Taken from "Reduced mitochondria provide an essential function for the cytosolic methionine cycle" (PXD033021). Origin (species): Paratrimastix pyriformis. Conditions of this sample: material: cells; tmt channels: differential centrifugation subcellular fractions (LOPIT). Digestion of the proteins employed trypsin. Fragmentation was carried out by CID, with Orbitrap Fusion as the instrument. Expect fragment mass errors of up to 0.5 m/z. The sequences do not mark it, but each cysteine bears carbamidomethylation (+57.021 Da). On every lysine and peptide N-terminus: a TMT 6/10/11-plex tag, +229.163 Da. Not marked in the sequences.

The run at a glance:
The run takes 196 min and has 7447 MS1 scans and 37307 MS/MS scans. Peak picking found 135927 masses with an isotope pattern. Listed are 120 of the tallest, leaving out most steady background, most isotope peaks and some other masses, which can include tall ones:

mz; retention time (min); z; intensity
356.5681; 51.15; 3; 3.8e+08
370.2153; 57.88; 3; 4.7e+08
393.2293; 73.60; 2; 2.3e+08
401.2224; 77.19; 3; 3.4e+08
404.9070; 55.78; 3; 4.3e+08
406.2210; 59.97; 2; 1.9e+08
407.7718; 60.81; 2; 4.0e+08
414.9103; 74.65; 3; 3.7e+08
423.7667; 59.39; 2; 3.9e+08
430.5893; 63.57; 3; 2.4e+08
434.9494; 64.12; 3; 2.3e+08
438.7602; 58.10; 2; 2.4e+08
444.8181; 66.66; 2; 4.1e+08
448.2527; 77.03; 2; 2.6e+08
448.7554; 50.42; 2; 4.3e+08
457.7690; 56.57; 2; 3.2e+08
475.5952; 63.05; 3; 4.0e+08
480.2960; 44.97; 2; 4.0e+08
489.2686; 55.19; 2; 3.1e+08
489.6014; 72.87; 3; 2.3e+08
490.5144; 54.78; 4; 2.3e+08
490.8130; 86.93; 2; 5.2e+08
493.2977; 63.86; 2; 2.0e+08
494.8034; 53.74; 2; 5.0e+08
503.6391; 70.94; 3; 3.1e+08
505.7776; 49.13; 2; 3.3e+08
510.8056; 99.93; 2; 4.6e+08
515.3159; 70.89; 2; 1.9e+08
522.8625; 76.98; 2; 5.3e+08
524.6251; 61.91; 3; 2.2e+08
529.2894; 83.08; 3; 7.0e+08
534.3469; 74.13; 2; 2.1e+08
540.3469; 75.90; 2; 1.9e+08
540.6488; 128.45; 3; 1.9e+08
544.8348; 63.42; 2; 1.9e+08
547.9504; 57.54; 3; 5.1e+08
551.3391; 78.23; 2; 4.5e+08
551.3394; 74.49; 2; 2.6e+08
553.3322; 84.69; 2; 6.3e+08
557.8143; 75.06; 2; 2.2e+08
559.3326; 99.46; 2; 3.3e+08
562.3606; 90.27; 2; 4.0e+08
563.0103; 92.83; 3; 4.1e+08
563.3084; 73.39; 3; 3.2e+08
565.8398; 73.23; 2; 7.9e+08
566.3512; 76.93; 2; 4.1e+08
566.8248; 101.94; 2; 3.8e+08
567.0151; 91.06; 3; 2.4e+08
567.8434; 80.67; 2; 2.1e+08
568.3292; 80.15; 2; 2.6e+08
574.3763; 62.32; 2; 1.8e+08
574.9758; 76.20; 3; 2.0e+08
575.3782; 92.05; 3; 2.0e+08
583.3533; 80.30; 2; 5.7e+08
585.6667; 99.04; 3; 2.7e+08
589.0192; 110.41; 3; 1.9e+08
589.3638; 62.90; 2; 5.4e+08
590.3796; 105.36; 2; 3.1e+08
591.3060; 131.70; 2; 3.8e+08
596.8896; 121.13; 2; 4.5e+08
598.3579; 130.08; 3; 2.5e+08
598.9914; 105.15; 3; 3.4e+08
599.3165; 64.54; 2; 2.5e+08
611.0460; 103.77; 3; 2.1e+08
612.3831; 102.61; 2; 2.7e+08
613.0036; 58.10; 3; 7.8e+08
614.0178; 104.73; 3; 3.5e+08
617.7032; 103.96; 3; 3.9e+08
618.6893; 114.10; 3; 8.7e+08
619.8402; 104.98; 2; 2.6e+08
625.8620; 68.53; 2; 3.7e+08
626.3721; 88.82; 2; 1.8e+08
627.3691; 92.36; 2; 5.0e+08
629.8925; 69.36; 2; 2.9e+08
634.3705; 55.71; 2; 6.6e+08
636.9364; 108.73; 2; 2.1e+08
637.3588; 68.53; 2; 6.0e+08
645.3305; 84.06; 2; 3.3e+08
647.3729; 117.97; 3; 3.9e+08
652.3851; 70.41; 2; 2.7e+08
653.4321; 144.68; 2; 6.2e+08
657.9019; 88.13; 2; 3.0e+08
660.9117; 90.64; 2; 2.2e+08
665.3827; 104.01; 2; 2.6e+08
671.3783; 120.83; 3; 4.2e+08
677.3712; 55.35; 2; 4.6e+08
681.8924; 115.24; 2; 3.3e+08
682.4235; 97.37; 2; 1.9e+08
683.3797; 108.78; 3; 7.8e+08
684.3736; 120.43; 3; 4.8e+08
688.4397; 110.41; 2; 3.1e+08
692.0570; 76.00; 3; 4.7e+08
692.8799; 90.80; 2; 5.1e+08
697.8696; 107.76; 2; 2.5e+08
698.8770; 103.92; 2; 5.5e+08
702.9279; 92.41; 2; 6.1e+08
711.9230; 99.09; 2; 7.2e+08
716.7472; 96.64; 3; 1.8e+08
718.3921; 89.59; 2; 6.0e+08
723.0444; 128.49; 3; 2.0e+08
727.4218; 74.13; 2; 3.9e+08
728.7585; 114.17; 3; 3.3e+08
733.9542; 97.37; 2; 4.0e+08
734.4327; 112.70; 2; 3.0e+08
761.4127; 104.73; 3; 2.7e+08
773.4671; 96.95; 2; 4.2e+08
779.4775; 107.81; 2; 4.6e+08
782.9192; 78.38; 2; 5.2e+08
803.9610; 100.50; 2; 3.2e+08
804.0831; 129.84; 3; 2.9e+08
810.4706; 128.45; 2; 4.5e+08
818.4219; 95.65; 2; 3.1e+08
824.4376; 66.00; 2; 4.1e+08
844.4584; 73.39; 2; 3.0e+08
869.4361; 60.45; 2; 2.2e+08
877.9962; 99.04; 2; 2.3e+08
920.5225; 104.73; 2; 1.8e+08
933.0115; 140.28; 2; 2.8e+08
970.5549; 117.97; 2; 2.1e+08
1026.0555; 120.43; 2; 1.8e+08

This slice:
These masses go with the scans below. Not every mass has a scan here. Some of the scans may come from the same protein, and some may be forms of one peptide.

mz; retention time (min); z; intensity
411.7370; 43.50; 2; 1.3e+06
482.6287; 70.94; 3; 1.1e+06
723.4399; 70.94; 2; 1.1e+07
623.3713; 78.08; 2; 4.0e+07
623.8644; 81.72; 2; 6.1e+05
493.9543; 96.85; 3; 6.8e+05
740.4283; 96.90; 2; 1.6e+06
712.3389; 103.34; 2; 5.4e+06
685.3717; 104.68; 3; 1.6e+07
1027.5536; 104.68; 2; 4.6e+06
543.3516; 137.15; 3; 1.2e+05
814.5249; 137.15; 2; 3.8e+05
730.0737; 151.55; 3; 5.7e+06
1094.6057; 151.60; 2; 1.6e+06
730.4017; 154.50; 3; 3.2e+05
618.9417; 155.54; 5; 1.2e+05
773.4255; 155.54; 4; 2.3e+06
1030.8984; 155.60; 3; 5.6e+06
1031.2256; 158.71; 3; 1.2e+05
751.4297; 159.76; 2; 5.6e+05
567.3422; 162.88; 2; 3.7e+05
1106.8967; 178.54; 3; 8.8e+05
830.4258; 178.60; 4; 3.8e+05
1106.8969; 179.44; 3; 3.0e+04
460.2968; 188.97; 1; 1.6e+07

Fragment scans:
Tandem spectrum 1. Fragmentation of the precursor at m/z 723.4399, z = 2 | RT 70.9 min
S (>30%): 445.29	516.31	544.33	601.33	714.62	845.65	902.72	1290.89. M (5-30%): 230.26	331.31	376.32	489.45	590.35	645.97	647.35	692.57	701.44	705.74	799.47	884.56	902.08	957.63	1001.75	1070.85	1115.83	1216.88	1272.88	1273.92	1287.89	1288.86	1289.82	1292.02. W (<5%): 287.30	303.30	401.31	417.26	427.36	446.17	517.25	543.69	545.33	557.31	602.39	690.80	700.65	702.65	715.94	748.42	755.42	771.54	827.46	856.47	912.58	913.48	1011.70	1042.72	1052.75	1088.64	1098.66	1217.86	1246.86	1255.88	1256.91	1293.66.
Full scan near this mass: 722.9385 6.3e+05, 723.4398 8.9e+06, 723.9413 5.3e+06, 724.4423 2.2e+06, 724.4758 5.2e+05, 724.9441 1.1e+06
Ion assignments: 303.30 = a_1 | 331.31 = b_1 | 376.32 = y_1 | 417.26 = a_2 | 427.36 = b_2-H2O | 445.29 = b_2 | 446.17 = b_2 13C | 489.45 = y_2 | 516.31 = a_3 | 544.33 = b_3 | 545.33 = b_3 13C | 590.35 = y_3 | 601.33 = b_4 | 602.39 = b_4 13C | 647.35 = y_4 | 714.62 = precursor-H2O²⁺ | 748.42 = y_5 | 771.54 = a_6 | 799.47 = b_6 | 827.46 = y_6-H2O | 845.65 = y_6 | 856.47 = b_7 | 884.56 = y_7-H2O | 902.72 = y_7 | 957.63 = b_8 | 1001.75 = y_8 | 1042.72 = a_9 | 1052.75 = b_9-H2O | 1070.85 = b_9 | 1098.66 = y_9-NH3 | 1115.83 = y_9
Top hit: TNVGPTGTLK
Match probability: 99%
Next best: n/a

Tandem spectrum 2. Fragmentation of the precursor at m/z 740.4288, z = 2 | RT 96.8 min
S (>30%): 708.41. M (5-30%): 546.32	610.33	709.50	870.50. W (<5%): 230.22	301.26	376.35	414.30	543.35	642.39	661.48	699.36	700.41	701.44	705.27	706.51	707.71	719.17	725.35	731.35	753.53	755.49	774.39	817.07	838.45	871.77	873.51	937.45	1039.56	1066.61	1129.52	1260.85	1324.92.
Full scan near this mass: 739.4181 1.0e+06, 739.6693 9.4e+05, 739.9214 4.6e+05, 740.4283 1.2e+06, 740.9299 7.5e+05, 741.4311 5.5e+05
Ion assignments: 414.30 = b_2 | 543.35 = b_3 | 610.33 = y_3 | 642.39 = b_4 | 708.41 = y_4-NH3 | 709.50 = y_4-NH3 13C | 725.35 = y_4 | 731.35 = precursor-H2O²⁺ | 755.49 = b_5 | 870.50 = b_6
Top hit: ALEVLDSM[Oxidation]K
Match probability: 99%
Next best: n/a

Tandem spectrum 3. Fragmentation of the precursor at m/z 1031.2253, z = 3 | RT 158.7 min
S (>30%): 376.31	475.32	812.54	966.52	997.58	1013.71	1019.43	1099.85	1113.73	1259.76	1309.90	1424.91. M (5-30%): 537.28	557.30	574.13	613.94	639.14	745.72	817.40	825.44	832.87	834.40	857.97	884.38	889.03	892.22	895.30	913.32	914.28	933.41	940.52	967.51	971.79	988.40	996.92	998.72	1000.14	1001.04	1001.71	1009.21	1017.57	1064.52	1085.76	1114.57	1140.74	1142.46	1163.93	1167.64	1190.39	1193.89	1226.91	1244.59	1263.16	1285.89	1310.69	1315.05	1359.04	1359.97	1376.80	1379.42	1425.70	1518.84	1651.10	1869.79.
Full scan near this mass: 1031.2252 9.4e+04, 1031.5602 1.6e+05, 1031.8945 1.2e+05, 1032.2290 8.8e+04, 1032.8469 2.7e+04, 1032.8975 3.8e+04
Ion assignments: 376.31 = y_1 | 475.32 = y_2 | 557.30 = y_7²⁺ or y_3-NH3 | 613.94 = y_8²⁺ | 812.54 = b_6 | 889.03 = b_16-H2O²⁺ | 892.22 = y_14²⁺ | 933.41 = b_17²⁺ | 966.52 = y_6 | 967.51 = y_6 13C | 996.92 = y_16²⁺ | 1099.85 = b_9 | 1113.73 = y_7 | 1114.57 = y_7 13C | 1140.74 = y_19²⁺ | 1190.39 = y_20²⁺ | 1226.91 = y_8 | 1259.76 = b_22²⁺ | 1309.90 = b_11 | 1359.04 = b_24²⁺ | 1424.91 = b_12 | 1651.10 = b_14
Top hit: VGLDVVTGEPIDPQ[Deamidated]SGAIFDNYVVK
Match probability: 65%
Next best: another sequence or form, 35%

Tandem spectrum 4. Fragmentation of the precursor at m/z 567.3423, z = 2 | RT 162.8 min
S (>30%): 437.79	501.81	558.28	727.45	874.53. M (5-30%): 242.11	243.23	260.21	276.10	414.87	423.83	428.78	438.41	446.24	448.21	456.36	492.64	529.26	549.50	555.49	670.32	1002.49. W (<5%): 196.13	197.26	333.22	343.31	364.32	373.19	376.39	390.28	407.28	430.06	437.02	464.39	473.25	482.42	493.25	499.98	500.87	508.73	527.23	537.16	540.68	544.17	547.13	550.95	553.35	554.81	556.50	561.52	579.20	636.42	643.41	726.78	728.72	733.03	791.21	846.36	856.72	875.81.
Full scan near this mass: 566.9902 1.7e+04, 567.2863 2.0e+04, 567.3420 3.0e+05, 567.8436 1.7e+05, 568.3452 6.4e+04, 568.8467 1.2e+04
Ion assignments: 242.11 = y_2-H2O | 243.23 = y_2-NH3 | 260.21 = y_2 | 343.31 = b_1 | 438.41 = b_2-H2O | 446.24 = y_4-H2O | 456.36 = b_2 | 555.49 = b_3 | 556.50 = b_3 13C | 558.28 = precursor-H2O²⁺ | 579.20 = y_5 | 670.32 = b_4 | 727.45 = b_5 | 874.53 = b_6 | 1002.49 = b_7
Top hit: ILVDGFQL
Match probability: 99%
Next best: n/a

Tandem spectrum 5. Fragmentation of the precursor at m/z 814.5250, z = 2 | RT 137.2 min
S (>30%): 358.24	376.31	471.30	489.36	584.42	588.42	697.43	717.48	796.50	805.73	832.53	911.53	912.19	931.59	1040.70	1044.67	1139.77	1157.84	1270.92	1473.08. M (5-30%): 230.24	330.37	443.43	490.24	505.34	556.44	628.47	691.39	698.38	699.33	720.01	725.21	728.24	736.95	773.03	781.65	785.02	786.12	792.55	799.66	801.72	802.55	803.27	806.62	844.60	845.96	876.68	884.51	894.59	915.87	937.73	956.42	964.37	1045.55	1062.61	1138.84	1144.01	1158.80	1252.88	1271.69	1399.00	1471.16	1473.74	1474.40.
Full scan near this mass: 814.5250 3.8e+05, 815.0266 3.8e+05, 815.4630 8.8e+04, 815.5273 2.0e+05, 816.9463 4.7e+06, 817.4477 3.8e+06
Ion assignments: 330.37 = a_1 | 358.24 = b_1 | 376.31 = y_1 | 443.43 = a_2 | 471.30 = b_2 | 489.36 = y_2 | 490.24 = y_2 13C | 556.44 = a_3 | 584.42 = b_3 | 588.42 = y_3 | 697.43 = b_4 | 698.38 = b_4 13C | 717.48 = y_4 | 796.50 = b_5 | 805.73 = precursor-H2O²⁺ | 832.53 = y_5 | 894.59 = b_6-NH3 | 911.53 = b_6 | 931.59 = y_6 | 1040.70 = b_7 | 1044.67 = y_7 | 1045.55 = y_7 13C | 1139.77 = b_8 | 1157.84 = y_8 | 1158.80 = y_8 13C | 1252.88 = b_9 or y_9-H2O | 1270.92 = y_9
Top hit: QLLLVDEVLK
Match probability: 99%
Next best: n/a

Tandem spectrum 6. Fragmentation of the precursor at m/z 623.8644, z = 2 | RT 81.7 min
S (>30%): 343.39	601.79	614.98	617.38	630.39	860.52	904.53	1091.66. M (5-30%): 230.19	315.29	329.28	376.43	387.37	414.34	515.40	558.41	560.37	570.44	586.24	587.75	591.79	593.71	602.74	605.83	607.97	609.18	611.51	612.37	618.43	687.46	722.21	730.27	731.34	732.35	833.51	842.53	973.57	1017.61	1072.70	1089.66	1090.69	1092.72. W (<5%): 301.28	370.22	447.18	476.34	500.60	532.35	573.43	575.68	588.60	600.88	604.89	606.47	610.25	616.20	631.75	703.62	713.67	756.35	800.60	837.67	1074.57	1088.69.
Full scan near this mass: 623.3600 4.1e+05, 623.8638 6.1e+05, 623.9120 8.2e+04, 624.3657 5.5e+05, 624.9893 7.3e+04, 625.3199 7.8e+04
Ion assignments: 315.29 = a_1 | 343.39 = b_1 | 370.22 = y_3-NH3 | 387.37 = y_3 | 414.34 = b_2 | 515.40 = b_3 | 612.37 = b_4-H2O | 614.98 = precursor-H2O²⁺ | 617.38 = y_5 | 618.43 = y_5 13C | 630.39 = b_4 | 731.34 = b_5 | 732.35 = y_6 | 833.51 = y_7 | 842.53 = b_6-H2O | 860.52 = b_6 | 904.53 = y_8 | 973.57 = b_7 | 1072.70 = b_8
Top hit: LATDTQ[Deamidated]LVR
Match probability: 99%
Next best: n/a

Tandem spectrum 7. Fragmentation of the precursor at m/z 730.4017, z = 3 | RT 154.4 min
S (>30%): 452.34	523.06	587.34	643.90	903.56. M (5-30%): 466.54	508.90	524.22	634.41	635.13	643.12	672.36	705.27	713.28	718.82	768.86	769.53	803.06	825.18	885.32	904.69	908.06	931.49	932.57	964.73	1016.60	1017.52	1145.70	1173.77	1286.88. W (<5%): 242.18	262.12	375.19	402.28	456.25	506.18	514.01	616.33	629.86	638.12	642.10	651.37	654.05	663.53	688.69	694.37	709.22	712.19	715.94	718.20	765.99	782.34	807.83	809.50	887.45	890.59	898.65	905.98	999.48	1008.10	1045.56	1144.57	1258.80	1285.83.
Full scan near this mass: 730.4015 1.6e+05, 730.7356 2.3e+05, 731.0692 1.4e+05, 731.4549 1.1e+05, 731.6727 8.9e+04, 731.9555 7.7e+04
Ion assignments: 262.12 = y_2 | 375.19 = y_3 | 452.34 = y_8²⁺ | 456.25 = b_2 | 466.54 = b_6²⁺ | 508.90 = y_9²⁺ | 523.06 = b_7²⁺ | 587.34 = b_8²⁺ | 616.33 = y_5-H2O | 629.86 = y_11²⁺ | 634.41 = y_5 | 635.13 = b_9-H2O²⁺ | 643.90 = b_9²⁺ | 672.36 = b_4 | 903.56 = y_8 | 904.69 = y_8 13C | 908.06 = b_14²⁺ | 931.49 = b_6 | 964.73 = b_15²⁺ | 1008.10 = b_16²⁺ | 1016.60 = y_9 | 1017.52 = y_9 13C | 1145.70 = y_10 | 1173.77 = b_8 | 1258.80 = y_11 | 1286.88 = b_9
Top hit: LLSEMQIQ[Deamidated]LPTAQMLSR
Match probability: 65%
Next best: LLSEMQ[Deamidated]IQLPTAQMLSR, 25%

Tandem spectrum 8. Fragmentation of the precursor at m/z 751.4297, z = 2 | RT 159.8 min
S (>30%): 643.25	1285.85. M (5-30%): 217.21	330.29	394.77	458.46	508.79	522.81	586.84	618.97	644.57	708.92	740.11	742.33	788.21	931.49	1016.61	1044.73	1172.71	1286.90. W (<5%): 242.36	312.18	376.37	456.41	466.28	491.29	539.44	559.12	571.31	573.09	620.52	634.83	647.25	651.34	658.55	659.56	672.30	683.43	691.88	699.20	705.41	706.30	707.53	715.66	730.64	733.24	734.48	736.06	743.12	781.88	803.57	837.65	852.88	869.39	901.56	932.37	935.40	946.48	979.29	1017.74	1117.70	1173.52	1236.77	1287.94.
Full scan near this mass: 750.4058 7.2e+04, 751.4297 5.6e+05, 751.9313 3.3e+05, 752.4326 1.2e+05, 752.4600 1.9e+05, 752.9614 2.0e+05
Ion assignments: 217.21 = y_2 | 312.18 = y_3-H2O | 330.29 = y_3 | 456.41 = b_2 | 458.46 = y_4 | 644.57 = a_4 | 742.33 = precursor-H2O²⁺ | 803.57 = b_5 | 931.49 = b_6 | 932.37 = b_6 13C | 1044.73 = b_7 | 1172.71 = b_8 | 1173.52 = b_8 13C | 1285.85 = b_9 | 1286.90 = b_9 13C
Top hit: LLSEMQIQLPT
Match probability: 99%
Next best: n/a

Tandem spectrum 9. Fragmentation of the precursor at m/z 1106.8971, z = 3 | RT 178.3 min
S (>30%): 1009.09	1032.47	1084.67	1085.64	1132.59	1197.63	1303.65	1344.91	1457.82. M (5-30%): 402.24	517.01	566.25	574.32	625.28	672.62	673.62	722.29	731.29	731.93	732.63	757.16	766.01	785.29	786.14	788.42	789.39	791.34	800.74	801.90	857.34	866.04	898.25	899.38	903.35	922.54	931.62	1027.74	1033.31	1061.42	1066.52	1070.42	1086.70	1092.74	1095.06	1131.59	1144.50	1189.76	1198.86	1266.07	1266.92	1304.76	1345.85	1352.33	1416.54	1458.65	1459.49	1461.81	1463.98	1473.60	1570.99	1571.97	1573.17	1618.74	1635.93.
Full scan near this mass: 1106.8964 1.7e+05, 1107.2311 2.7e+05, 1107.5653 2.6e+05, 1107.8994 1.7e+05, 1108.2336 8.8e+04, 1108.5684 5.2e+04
Ion assignments: 402.24 = b_2 | 574.32 = b_4 | 625.28 = y_5 | 673.62 = b_5 | 766.01 = b_14-H2O²⁺ | 785.29 = y_6 | 786.14 = y_6 13C | 788.42 = b_6 | 789.39 = b_6 13C | 866.04 = b_16-H2O²⁺ | 898.25 = y_7 | 899.38 = y_7 13C | 903.35 = b_7 | 922.54 = b_17-H2O²⁺ | 931.62 = b_17²⁺ | 1027.74 = y_8 | 1032.47 = b_8 | 1033.31 = b_8 13C | 1061.42 = b_19²⁺ | 1066.52 = y_9-H2O or y_19²⁺ | 1084.67 = y_9 | 1085.64 = y_9 13C | 1131.59 = b_9 | 1144.50 = y_21²⁺ | 1197.63 = y_10 | 1266.07 = y_23²⁺ | 1303.65 = b_11 | 1304.76 = b_11 13C | 1344.91 = y_11 | 1345.85 = y_11 13C | 1416.54 = b_25²⁺ | 1457.82 = y_12 | 1458.65 = y_12 13C | 1461.81 = b_13 | 1463.98 = b_26-H2O²⁺ | 1570.99 = y_13 | 1571.97 = y_13 13C | 1635.93 = b_15
Top hit: TATAVDDEVGDGTSSIILFIGELCHIAER
Match probability: 99%
Next best: n/a

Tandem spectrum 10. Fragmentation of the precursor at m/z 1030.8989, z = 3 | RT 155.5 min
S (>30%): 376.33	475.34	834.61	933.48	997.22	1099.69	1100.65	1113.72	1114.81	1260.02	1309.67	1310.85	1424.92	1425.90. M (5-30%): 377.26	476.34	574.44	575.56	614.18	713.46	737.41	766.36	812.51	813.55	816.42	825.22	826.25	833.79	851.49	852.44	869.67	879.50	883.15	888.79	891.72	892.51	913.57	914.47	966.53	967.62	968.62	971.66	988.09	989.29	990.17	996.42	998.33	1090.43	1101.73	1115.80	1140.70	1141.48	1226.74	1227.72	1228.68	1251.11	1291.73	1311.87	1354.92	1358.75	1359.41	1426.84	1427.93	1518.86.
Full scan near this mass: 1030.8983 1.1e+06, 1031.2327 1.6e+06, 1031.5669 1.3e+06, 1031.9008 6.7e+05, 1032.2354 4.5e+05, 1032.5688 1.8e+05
Ion assignments: 376.33 = y_1 | 377.26 = y_1 13C | 475.34 = y_2 | 476.34 = y_2 13C | 574.44 = y_3 | 575.56 = y_3 13C | 713.46 = b_5 | 737.41 = y_4 | 812.51 = b_6 | 816.42 = b_14-H2O²⁺ | 851.49 = y_5 | 852.44 = y_5 13C | 891.72 = y_14²⁺ | 913.57 = b_7 | 933.48 = b_17²⁺ | 966.53 = y_6 | 967.62 = y_6 13C | 996.42 = y_16²⁺ | 1099.69 = b_9 | 1113.72 = y_7 | 1114.81 = y_7 13C | 1226.74 = y_8 | 1291.73 = b_11-H2O | 1309.67 = b_11 | 1310.85 = b_11 13C | 1354.92 = y_10 | 1424.92 = b_12
Top hit: VGLDVVTGEPIDPQSGAIFDNYVVK
Match probability: 99%
Next best: n/a

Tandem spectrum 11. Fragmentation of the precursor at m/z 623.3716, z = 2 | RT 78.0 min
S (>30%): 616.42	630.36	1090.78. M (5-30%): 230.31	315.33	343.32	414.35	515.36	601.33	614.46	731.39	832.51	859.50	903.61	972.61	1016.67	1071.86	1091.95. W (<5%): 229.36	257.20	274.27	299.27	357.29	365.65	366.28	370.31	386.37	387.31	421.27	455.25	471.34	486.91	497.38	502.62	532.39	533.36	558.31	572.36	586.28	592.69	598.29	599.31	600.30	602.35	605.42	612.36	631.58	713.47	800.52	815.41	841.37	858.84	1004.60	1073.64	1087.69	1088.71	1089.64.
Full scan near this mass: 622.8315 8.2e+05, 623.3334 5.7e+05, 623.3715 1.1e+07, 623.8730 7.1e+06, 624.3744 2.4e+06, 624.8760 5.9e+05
Relative to scan 6, the neutral mass is about 0.99 Da lighter. The peaks in common include scan 6's b_1, b_2 and b_4.
Ion assignments: 257.20 = y_2-NH3 | 274.27 = y_2 | 315.33 = a_1 | 343.32 = b_1 | 366.28 = y_6²⁺ | 370.31 = y_3-NH3 | 386.37 = a_2 | 414.35 = b_2 | 515.36 = b_3 or y_4 | 612.36 = b_4-H2O | 614.46 = precursor-H2O²⁺ | 616.42 = y_5 | 630.36 = b_4 | 832.51 = y_7 | 859.50 = b_6 | 903.61 = y_8 | 972.61 = b_7 | 1071.86 = b_8
Top hit: LATDTQLVR
Match probability: 99%
Next best: n/a

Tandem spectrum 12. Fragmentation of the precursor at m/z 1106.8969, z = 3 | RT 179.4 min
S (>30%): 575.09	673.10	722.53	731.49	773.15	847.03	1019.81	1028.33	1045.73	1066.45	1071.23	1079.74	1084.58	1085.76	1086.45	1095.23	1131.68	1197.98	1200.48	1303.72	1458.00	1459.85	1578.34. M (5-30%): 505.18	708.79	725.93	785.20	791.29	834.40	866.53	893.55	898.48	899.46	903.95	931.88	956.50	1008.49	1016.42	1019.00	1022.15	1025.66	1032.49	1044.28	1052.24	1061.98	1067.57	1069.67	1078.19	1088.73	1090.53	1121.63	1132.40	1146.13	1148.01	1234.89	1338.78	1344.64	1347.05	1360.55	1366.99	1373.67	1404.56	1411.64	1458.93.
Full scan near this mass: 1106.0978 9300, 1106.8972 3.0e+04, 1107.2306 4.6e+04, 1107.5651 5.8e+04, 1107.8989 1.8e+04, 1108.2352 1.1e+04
The same precursor as scan 9. The peaks in common include scan 9's b_9, b_11, b_17²⁺, y_7, y_9, y_10, y_11 and y_12.
Ion assignments: 673.10 = y_18³⁺ or y_11²⁺ | 898.48 = y_7 | 931.88 = b_17²⁺ | 1008.49 = y_18²⁺ | 1032.49 = b_8 | 1061.98 = b_19²⁺ | 1066.45 = y_19²⁺ | 1084.58 = y_9 | 1085.76 = y_9 13C | 1131.68 = b_9 | 1197.98 = y_10 | 1303.72 = b_11 | 1338.78 = b_24-H2O²⁺ | 1344.64 = y_11 | 1360.55 = b_12 | 1373.67 = y_25²⁺ | 1458.00 = y_12 | 1458.93 = y_12 13C
Top hit: TATAVDDEVGDGTSSIILFIGELCHIAER
Match probability: 99%
Next best: n/a

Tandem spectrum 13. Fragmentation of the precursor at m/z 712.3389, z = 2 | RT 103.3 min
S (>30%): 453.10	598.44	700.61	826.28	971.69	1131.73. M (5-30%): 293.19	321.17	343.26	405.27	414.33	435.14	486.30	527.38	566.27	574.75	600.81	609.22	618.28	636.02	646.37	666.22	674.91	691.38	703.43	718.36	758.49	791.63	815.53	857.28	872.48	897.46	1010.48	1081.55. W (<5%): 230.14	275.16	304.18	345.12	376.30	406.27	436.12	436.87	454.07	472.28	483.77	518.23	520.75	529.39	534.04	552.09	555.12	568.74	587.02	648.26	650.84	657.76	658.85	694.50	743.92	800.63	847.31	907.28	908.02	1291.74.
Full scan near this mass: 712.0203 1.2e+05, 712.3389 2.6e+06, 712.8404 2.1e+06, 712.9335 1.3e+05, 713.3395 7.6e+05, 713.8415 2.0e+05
Ion assignments: 275.16 = y_2-H2O | 293.19 = y_2 | 343.26 = b_1 | 414.33 = b_2 | 435.14 = y_3-H2O | 453.10 = y_3 | 454.07 = y_3 13C | 527.38 = b_3 | 552.09 = y_4 | 598.44 = b_4 | 609.22 = y_5 | 648.26 = y_6-H2O | 666.22 = y_6 | 703.43 = precursor-H2O²⁺ | 758.49 = b_5 | 815.53 = b_6 | 826.28 = y_7 | 872.48 = b_7 | 897.46 = y_8 | 971.69 = b_8 | 1010.48 = y_9 | 1081.55 = y_10 | 1131.73 = b_9 | 1291.74 = b_10
Top hit: LALACGGVCCN
Match probability: 99%
Next best: n/a

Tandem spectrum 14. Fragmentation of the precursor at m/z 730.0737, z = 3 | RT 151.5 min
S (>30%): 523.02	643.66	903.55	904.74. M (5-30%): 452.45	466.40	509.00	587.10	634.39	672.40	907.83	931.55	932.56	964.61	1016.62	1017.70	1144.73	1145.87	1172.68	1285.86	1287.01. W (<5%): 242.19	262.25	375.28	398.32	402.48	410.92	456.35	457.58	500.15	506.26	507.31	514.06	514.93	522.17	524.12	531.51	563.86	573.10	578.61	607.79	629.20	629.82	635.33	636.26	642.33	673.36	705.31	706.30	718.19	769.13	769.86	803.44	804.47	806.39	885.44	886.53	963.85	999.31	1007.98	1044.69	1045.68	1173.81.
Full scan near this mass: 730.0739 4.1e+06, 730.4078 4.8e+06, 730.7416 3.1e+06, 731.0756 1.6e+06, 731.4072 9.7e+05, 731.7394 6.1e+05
Compared with scan 8, this peptide measures about 686.35 Da heavier. Shared peaks include that scan's b_2, b_5, b_6, b_7, b_8 and b_9. Moved by the same mass: that scan's y_2 to 903.55 (y_8 here), y_3 to 1016.62 (y_9 here), y_4 to 1144.73 (y_10 here).
Ion assignments: 262.25 = y_2 | 452.45 = y_8²⁺ | 456.35 = b_2 | 466.40 = b_6²⁺ | 506.26 = y_4 | 507.31 = y_4 13C | 509.00 = y_9²⁺ | 523.02 = b_7²⁺ | 573.10 = y_10²⁺ | 587.10 = b_8²⁺ | 634.39 = y_5 | 643.66 = b_9²⁺ | 672.40 = b_4 | 673.36 = b_4 13C | 705.31 = y_6 | 706.30 = y_6 13C | 769.13 = b_12-H2O²⁺ | 803.44 = b_5 | 804.47 = b_5 13C | 903.55 = y_8 | 904.74 = y_8 13C | 907.83 = b_14²⁺ | 931.55 = b_6 | 932.56 = b_6 13C | 1016.62 = y_9 | 1017.70 = y_9 13C | 1044.69 = b_7 | 1144.73 = y_10 | 1172.68 = b_8 | 1173.81 = b_8 13C | 1285.86 = b_9
Top hit: LLSEMQIQLPTAQMLSR
Match probability: 99%
Next best: n/a

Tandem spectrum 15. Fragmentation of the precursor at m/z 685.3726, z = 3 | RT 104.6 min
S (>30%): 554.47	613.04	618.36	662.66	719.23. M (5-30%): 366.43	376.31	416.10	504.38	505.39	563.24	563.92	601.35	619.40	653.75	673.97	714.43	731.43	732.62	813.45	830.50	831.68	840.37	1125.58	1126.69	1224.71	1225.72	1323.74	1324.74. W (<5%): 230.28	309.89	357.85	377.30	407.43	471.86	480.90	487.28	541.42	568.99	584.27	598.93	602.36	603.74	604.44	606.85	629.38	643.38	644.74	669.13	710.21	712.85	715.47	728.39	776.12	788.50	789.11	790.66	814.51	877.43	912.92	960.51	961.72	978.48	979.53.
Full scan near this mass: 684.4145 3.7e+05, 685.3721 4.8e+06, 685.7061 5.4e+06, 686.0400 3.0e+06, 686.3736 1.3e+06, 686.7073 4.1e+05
Ion assignments: 366.43 = y_4²⁺ | 376.31 = y_1 | 377.30 = y_1 13C | 480.90 = b_7-H2O²⁺ | 487.28 = y_2-NH3 | 504.38 = y_2 | 505.39 = y_2 13C | 554.47 = b_8-H2O²⁺ | 563.24 = b_8²⁺ | 601.35 = y_3-NH3 or b_3-NH3 | 613.04 = b_9²⁺ | 618.36 = y_3 or b_3 | 662.66 = b_10²⁺ | 714.43 = y_4-NH3 | 715.47 = y_4-NH3 13C | 719.23 = y_11²⁺ or b_11²⁺ | 731.43 = y_4 | 732.62 = y_4 13C | 776.12 = b_12²⁺ | 813.45 = y_5-NH3 | 814.51 = y_5-NH3 13C | 830.50 = y_5 | 840.37 = b_13²⁺ | 877.43 = b_6 | 960.51 = b_7-H2O | 978.48 = b_7 | 979.53 = b_7 13C | 1125.58 = b_8 | 1126.69 = b_8 13C | 1224.71 = b_9 | 1323.74 = b_10
Top hit: VCEDGSTFVVINQK
Match probability: 99%
Next best: n/a

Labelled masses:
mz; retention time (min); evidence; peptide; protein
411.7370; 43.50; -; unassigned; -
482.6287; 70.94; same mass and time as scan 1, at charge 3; TNVGPTGTLK; T-complex protein 1 subunit zeta 2 (A0ABQ8U8P9)
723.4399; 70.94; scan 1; TNVGPTGTLK; T-complex protein 1 subunit zeta 2 (A0ABQ8U8P9)
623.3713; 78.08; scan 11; LATDTQLVR; T-complex protein 1 subunit zeta 2 (A0ABQ8U8P9)
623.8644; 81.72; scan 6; LATDTQ[Deamidated]LVR; T-complex protein 1 subunit zeta 2 (A0ABQ8U8P9)
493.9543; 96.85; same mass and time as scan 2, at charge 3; ALEVLDSM[Oxidation]K; T-complex protein 1 subunit zeta 2 (A0ABQ8U8P9)
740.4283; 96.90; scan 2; ALEVLDSM[Oxidation]K; T-complex protein 1 subunit zeta 2 (A0ABQ8U8P9)
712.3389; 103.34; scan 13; LALACGGVCCN; T-complex protein 1 subunit zeta 2 (A0ABQ8U8P9)
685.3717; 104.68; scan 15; VCEDGSTFVVINQK; T-complex protein 1 subunit zeta 2 (A0ABQ8U8P9)
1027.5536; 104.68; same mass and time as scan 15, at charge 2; VCEDGSTFVVINQK; T-complex protein 1 subunit zeta 2 (A0ABQ8U8P9)
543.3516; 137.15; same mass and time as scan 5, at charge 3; QLLLVDEVLK; T-complex protein 1 subunit zeta 2 (A0ABQ8U8P9)
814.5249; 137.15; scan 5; QLLLVDEVLK; T-complex protein 1 subunit zeta 2 (A0ABQ8U8P9)
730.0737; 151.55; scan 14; LLSEMQIQLPTAQMLSR; T-complex protein 1 subunit zeta 2 (A0ABQ8U8P9)
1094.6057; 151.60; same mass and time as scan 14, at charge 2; LLSEMQIQLPTAQMLSR; T-complex protein 1 subunit zeta 2 (A0ABQ8U8P9)
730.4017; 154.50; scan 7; LLSEMQIQ[Deamidated]LPTAQMLSR (site uncertain); T-complex protein 1 subunit zeta 2 (A0ABQ8U8P9)
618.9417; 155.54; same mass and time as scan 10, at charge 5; VGLDVVTGEPIDPQSGAIFDNYVVK; T-complex protein 1 subunit zeta 2 (A0ABQ8U8P9)
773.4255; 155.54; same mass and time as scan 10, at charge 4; VGLDVVTGEPIDPQSGAIFDNYVVK; T-complex protein 1 subunit zeta 2 (A0ABQ8U8P9)
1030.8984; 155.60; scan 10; VGLDVVTGEPIDPQSGAIFDNYVVK; T-complex protein 1 subunit zeta 2 (A0ABQ8U8P9)
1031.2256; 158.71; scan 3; VGLDVVTGEPIDPQ[Deamidated]SGAIFDNYVVK (uncertain); T-complex protein 1 subunit zeta 2 (A0ABQ8U8P9), if the peptide is right
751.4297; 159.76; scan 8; LLSEMQIQLPT; T-complex protein 1 subunit zeta 2 (A0ABQ8U8P9)
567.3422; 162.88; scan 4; ILVDGFQL; T-complex protein 1 subunit zeta 2 (A0ABQ8U8P9)
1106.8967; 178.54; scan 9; TATAVDDEVGDGTSSIILFIGELCHIAER; T-complex protein 1 subunit zeta 2 (A0ABQ8U8P9)
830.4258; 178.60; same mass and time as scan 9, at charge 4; TATAVDDEVGDGTSSIILFIGELCHIAER; T-complex protein 1 subunit zeta 2 (A0ABQ8U8P9)
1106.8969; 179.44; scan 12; TATAVDDEVGDGTSSIILFIGELCHIAER; T-complex protein 1 subunit zeta 2 (A0ABQ8U8P9)
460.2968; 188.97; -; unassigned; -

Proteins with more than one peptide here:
- Scans 1, 2, 4, 5, 6, 7, 8, 9, 10, 11, 12, 13, 14 and 15: 11 peptides of T-complex protein 1 subunit zeta 2 (PAPYR_10494, A0ABQ8U8P9). These scans cover residues 23-32, 50-95, 105-112, 117-125, 188-196, 269-282, 311-321, 463-487 and 500-509 of its 520 residues. Scan 3 may belong here too.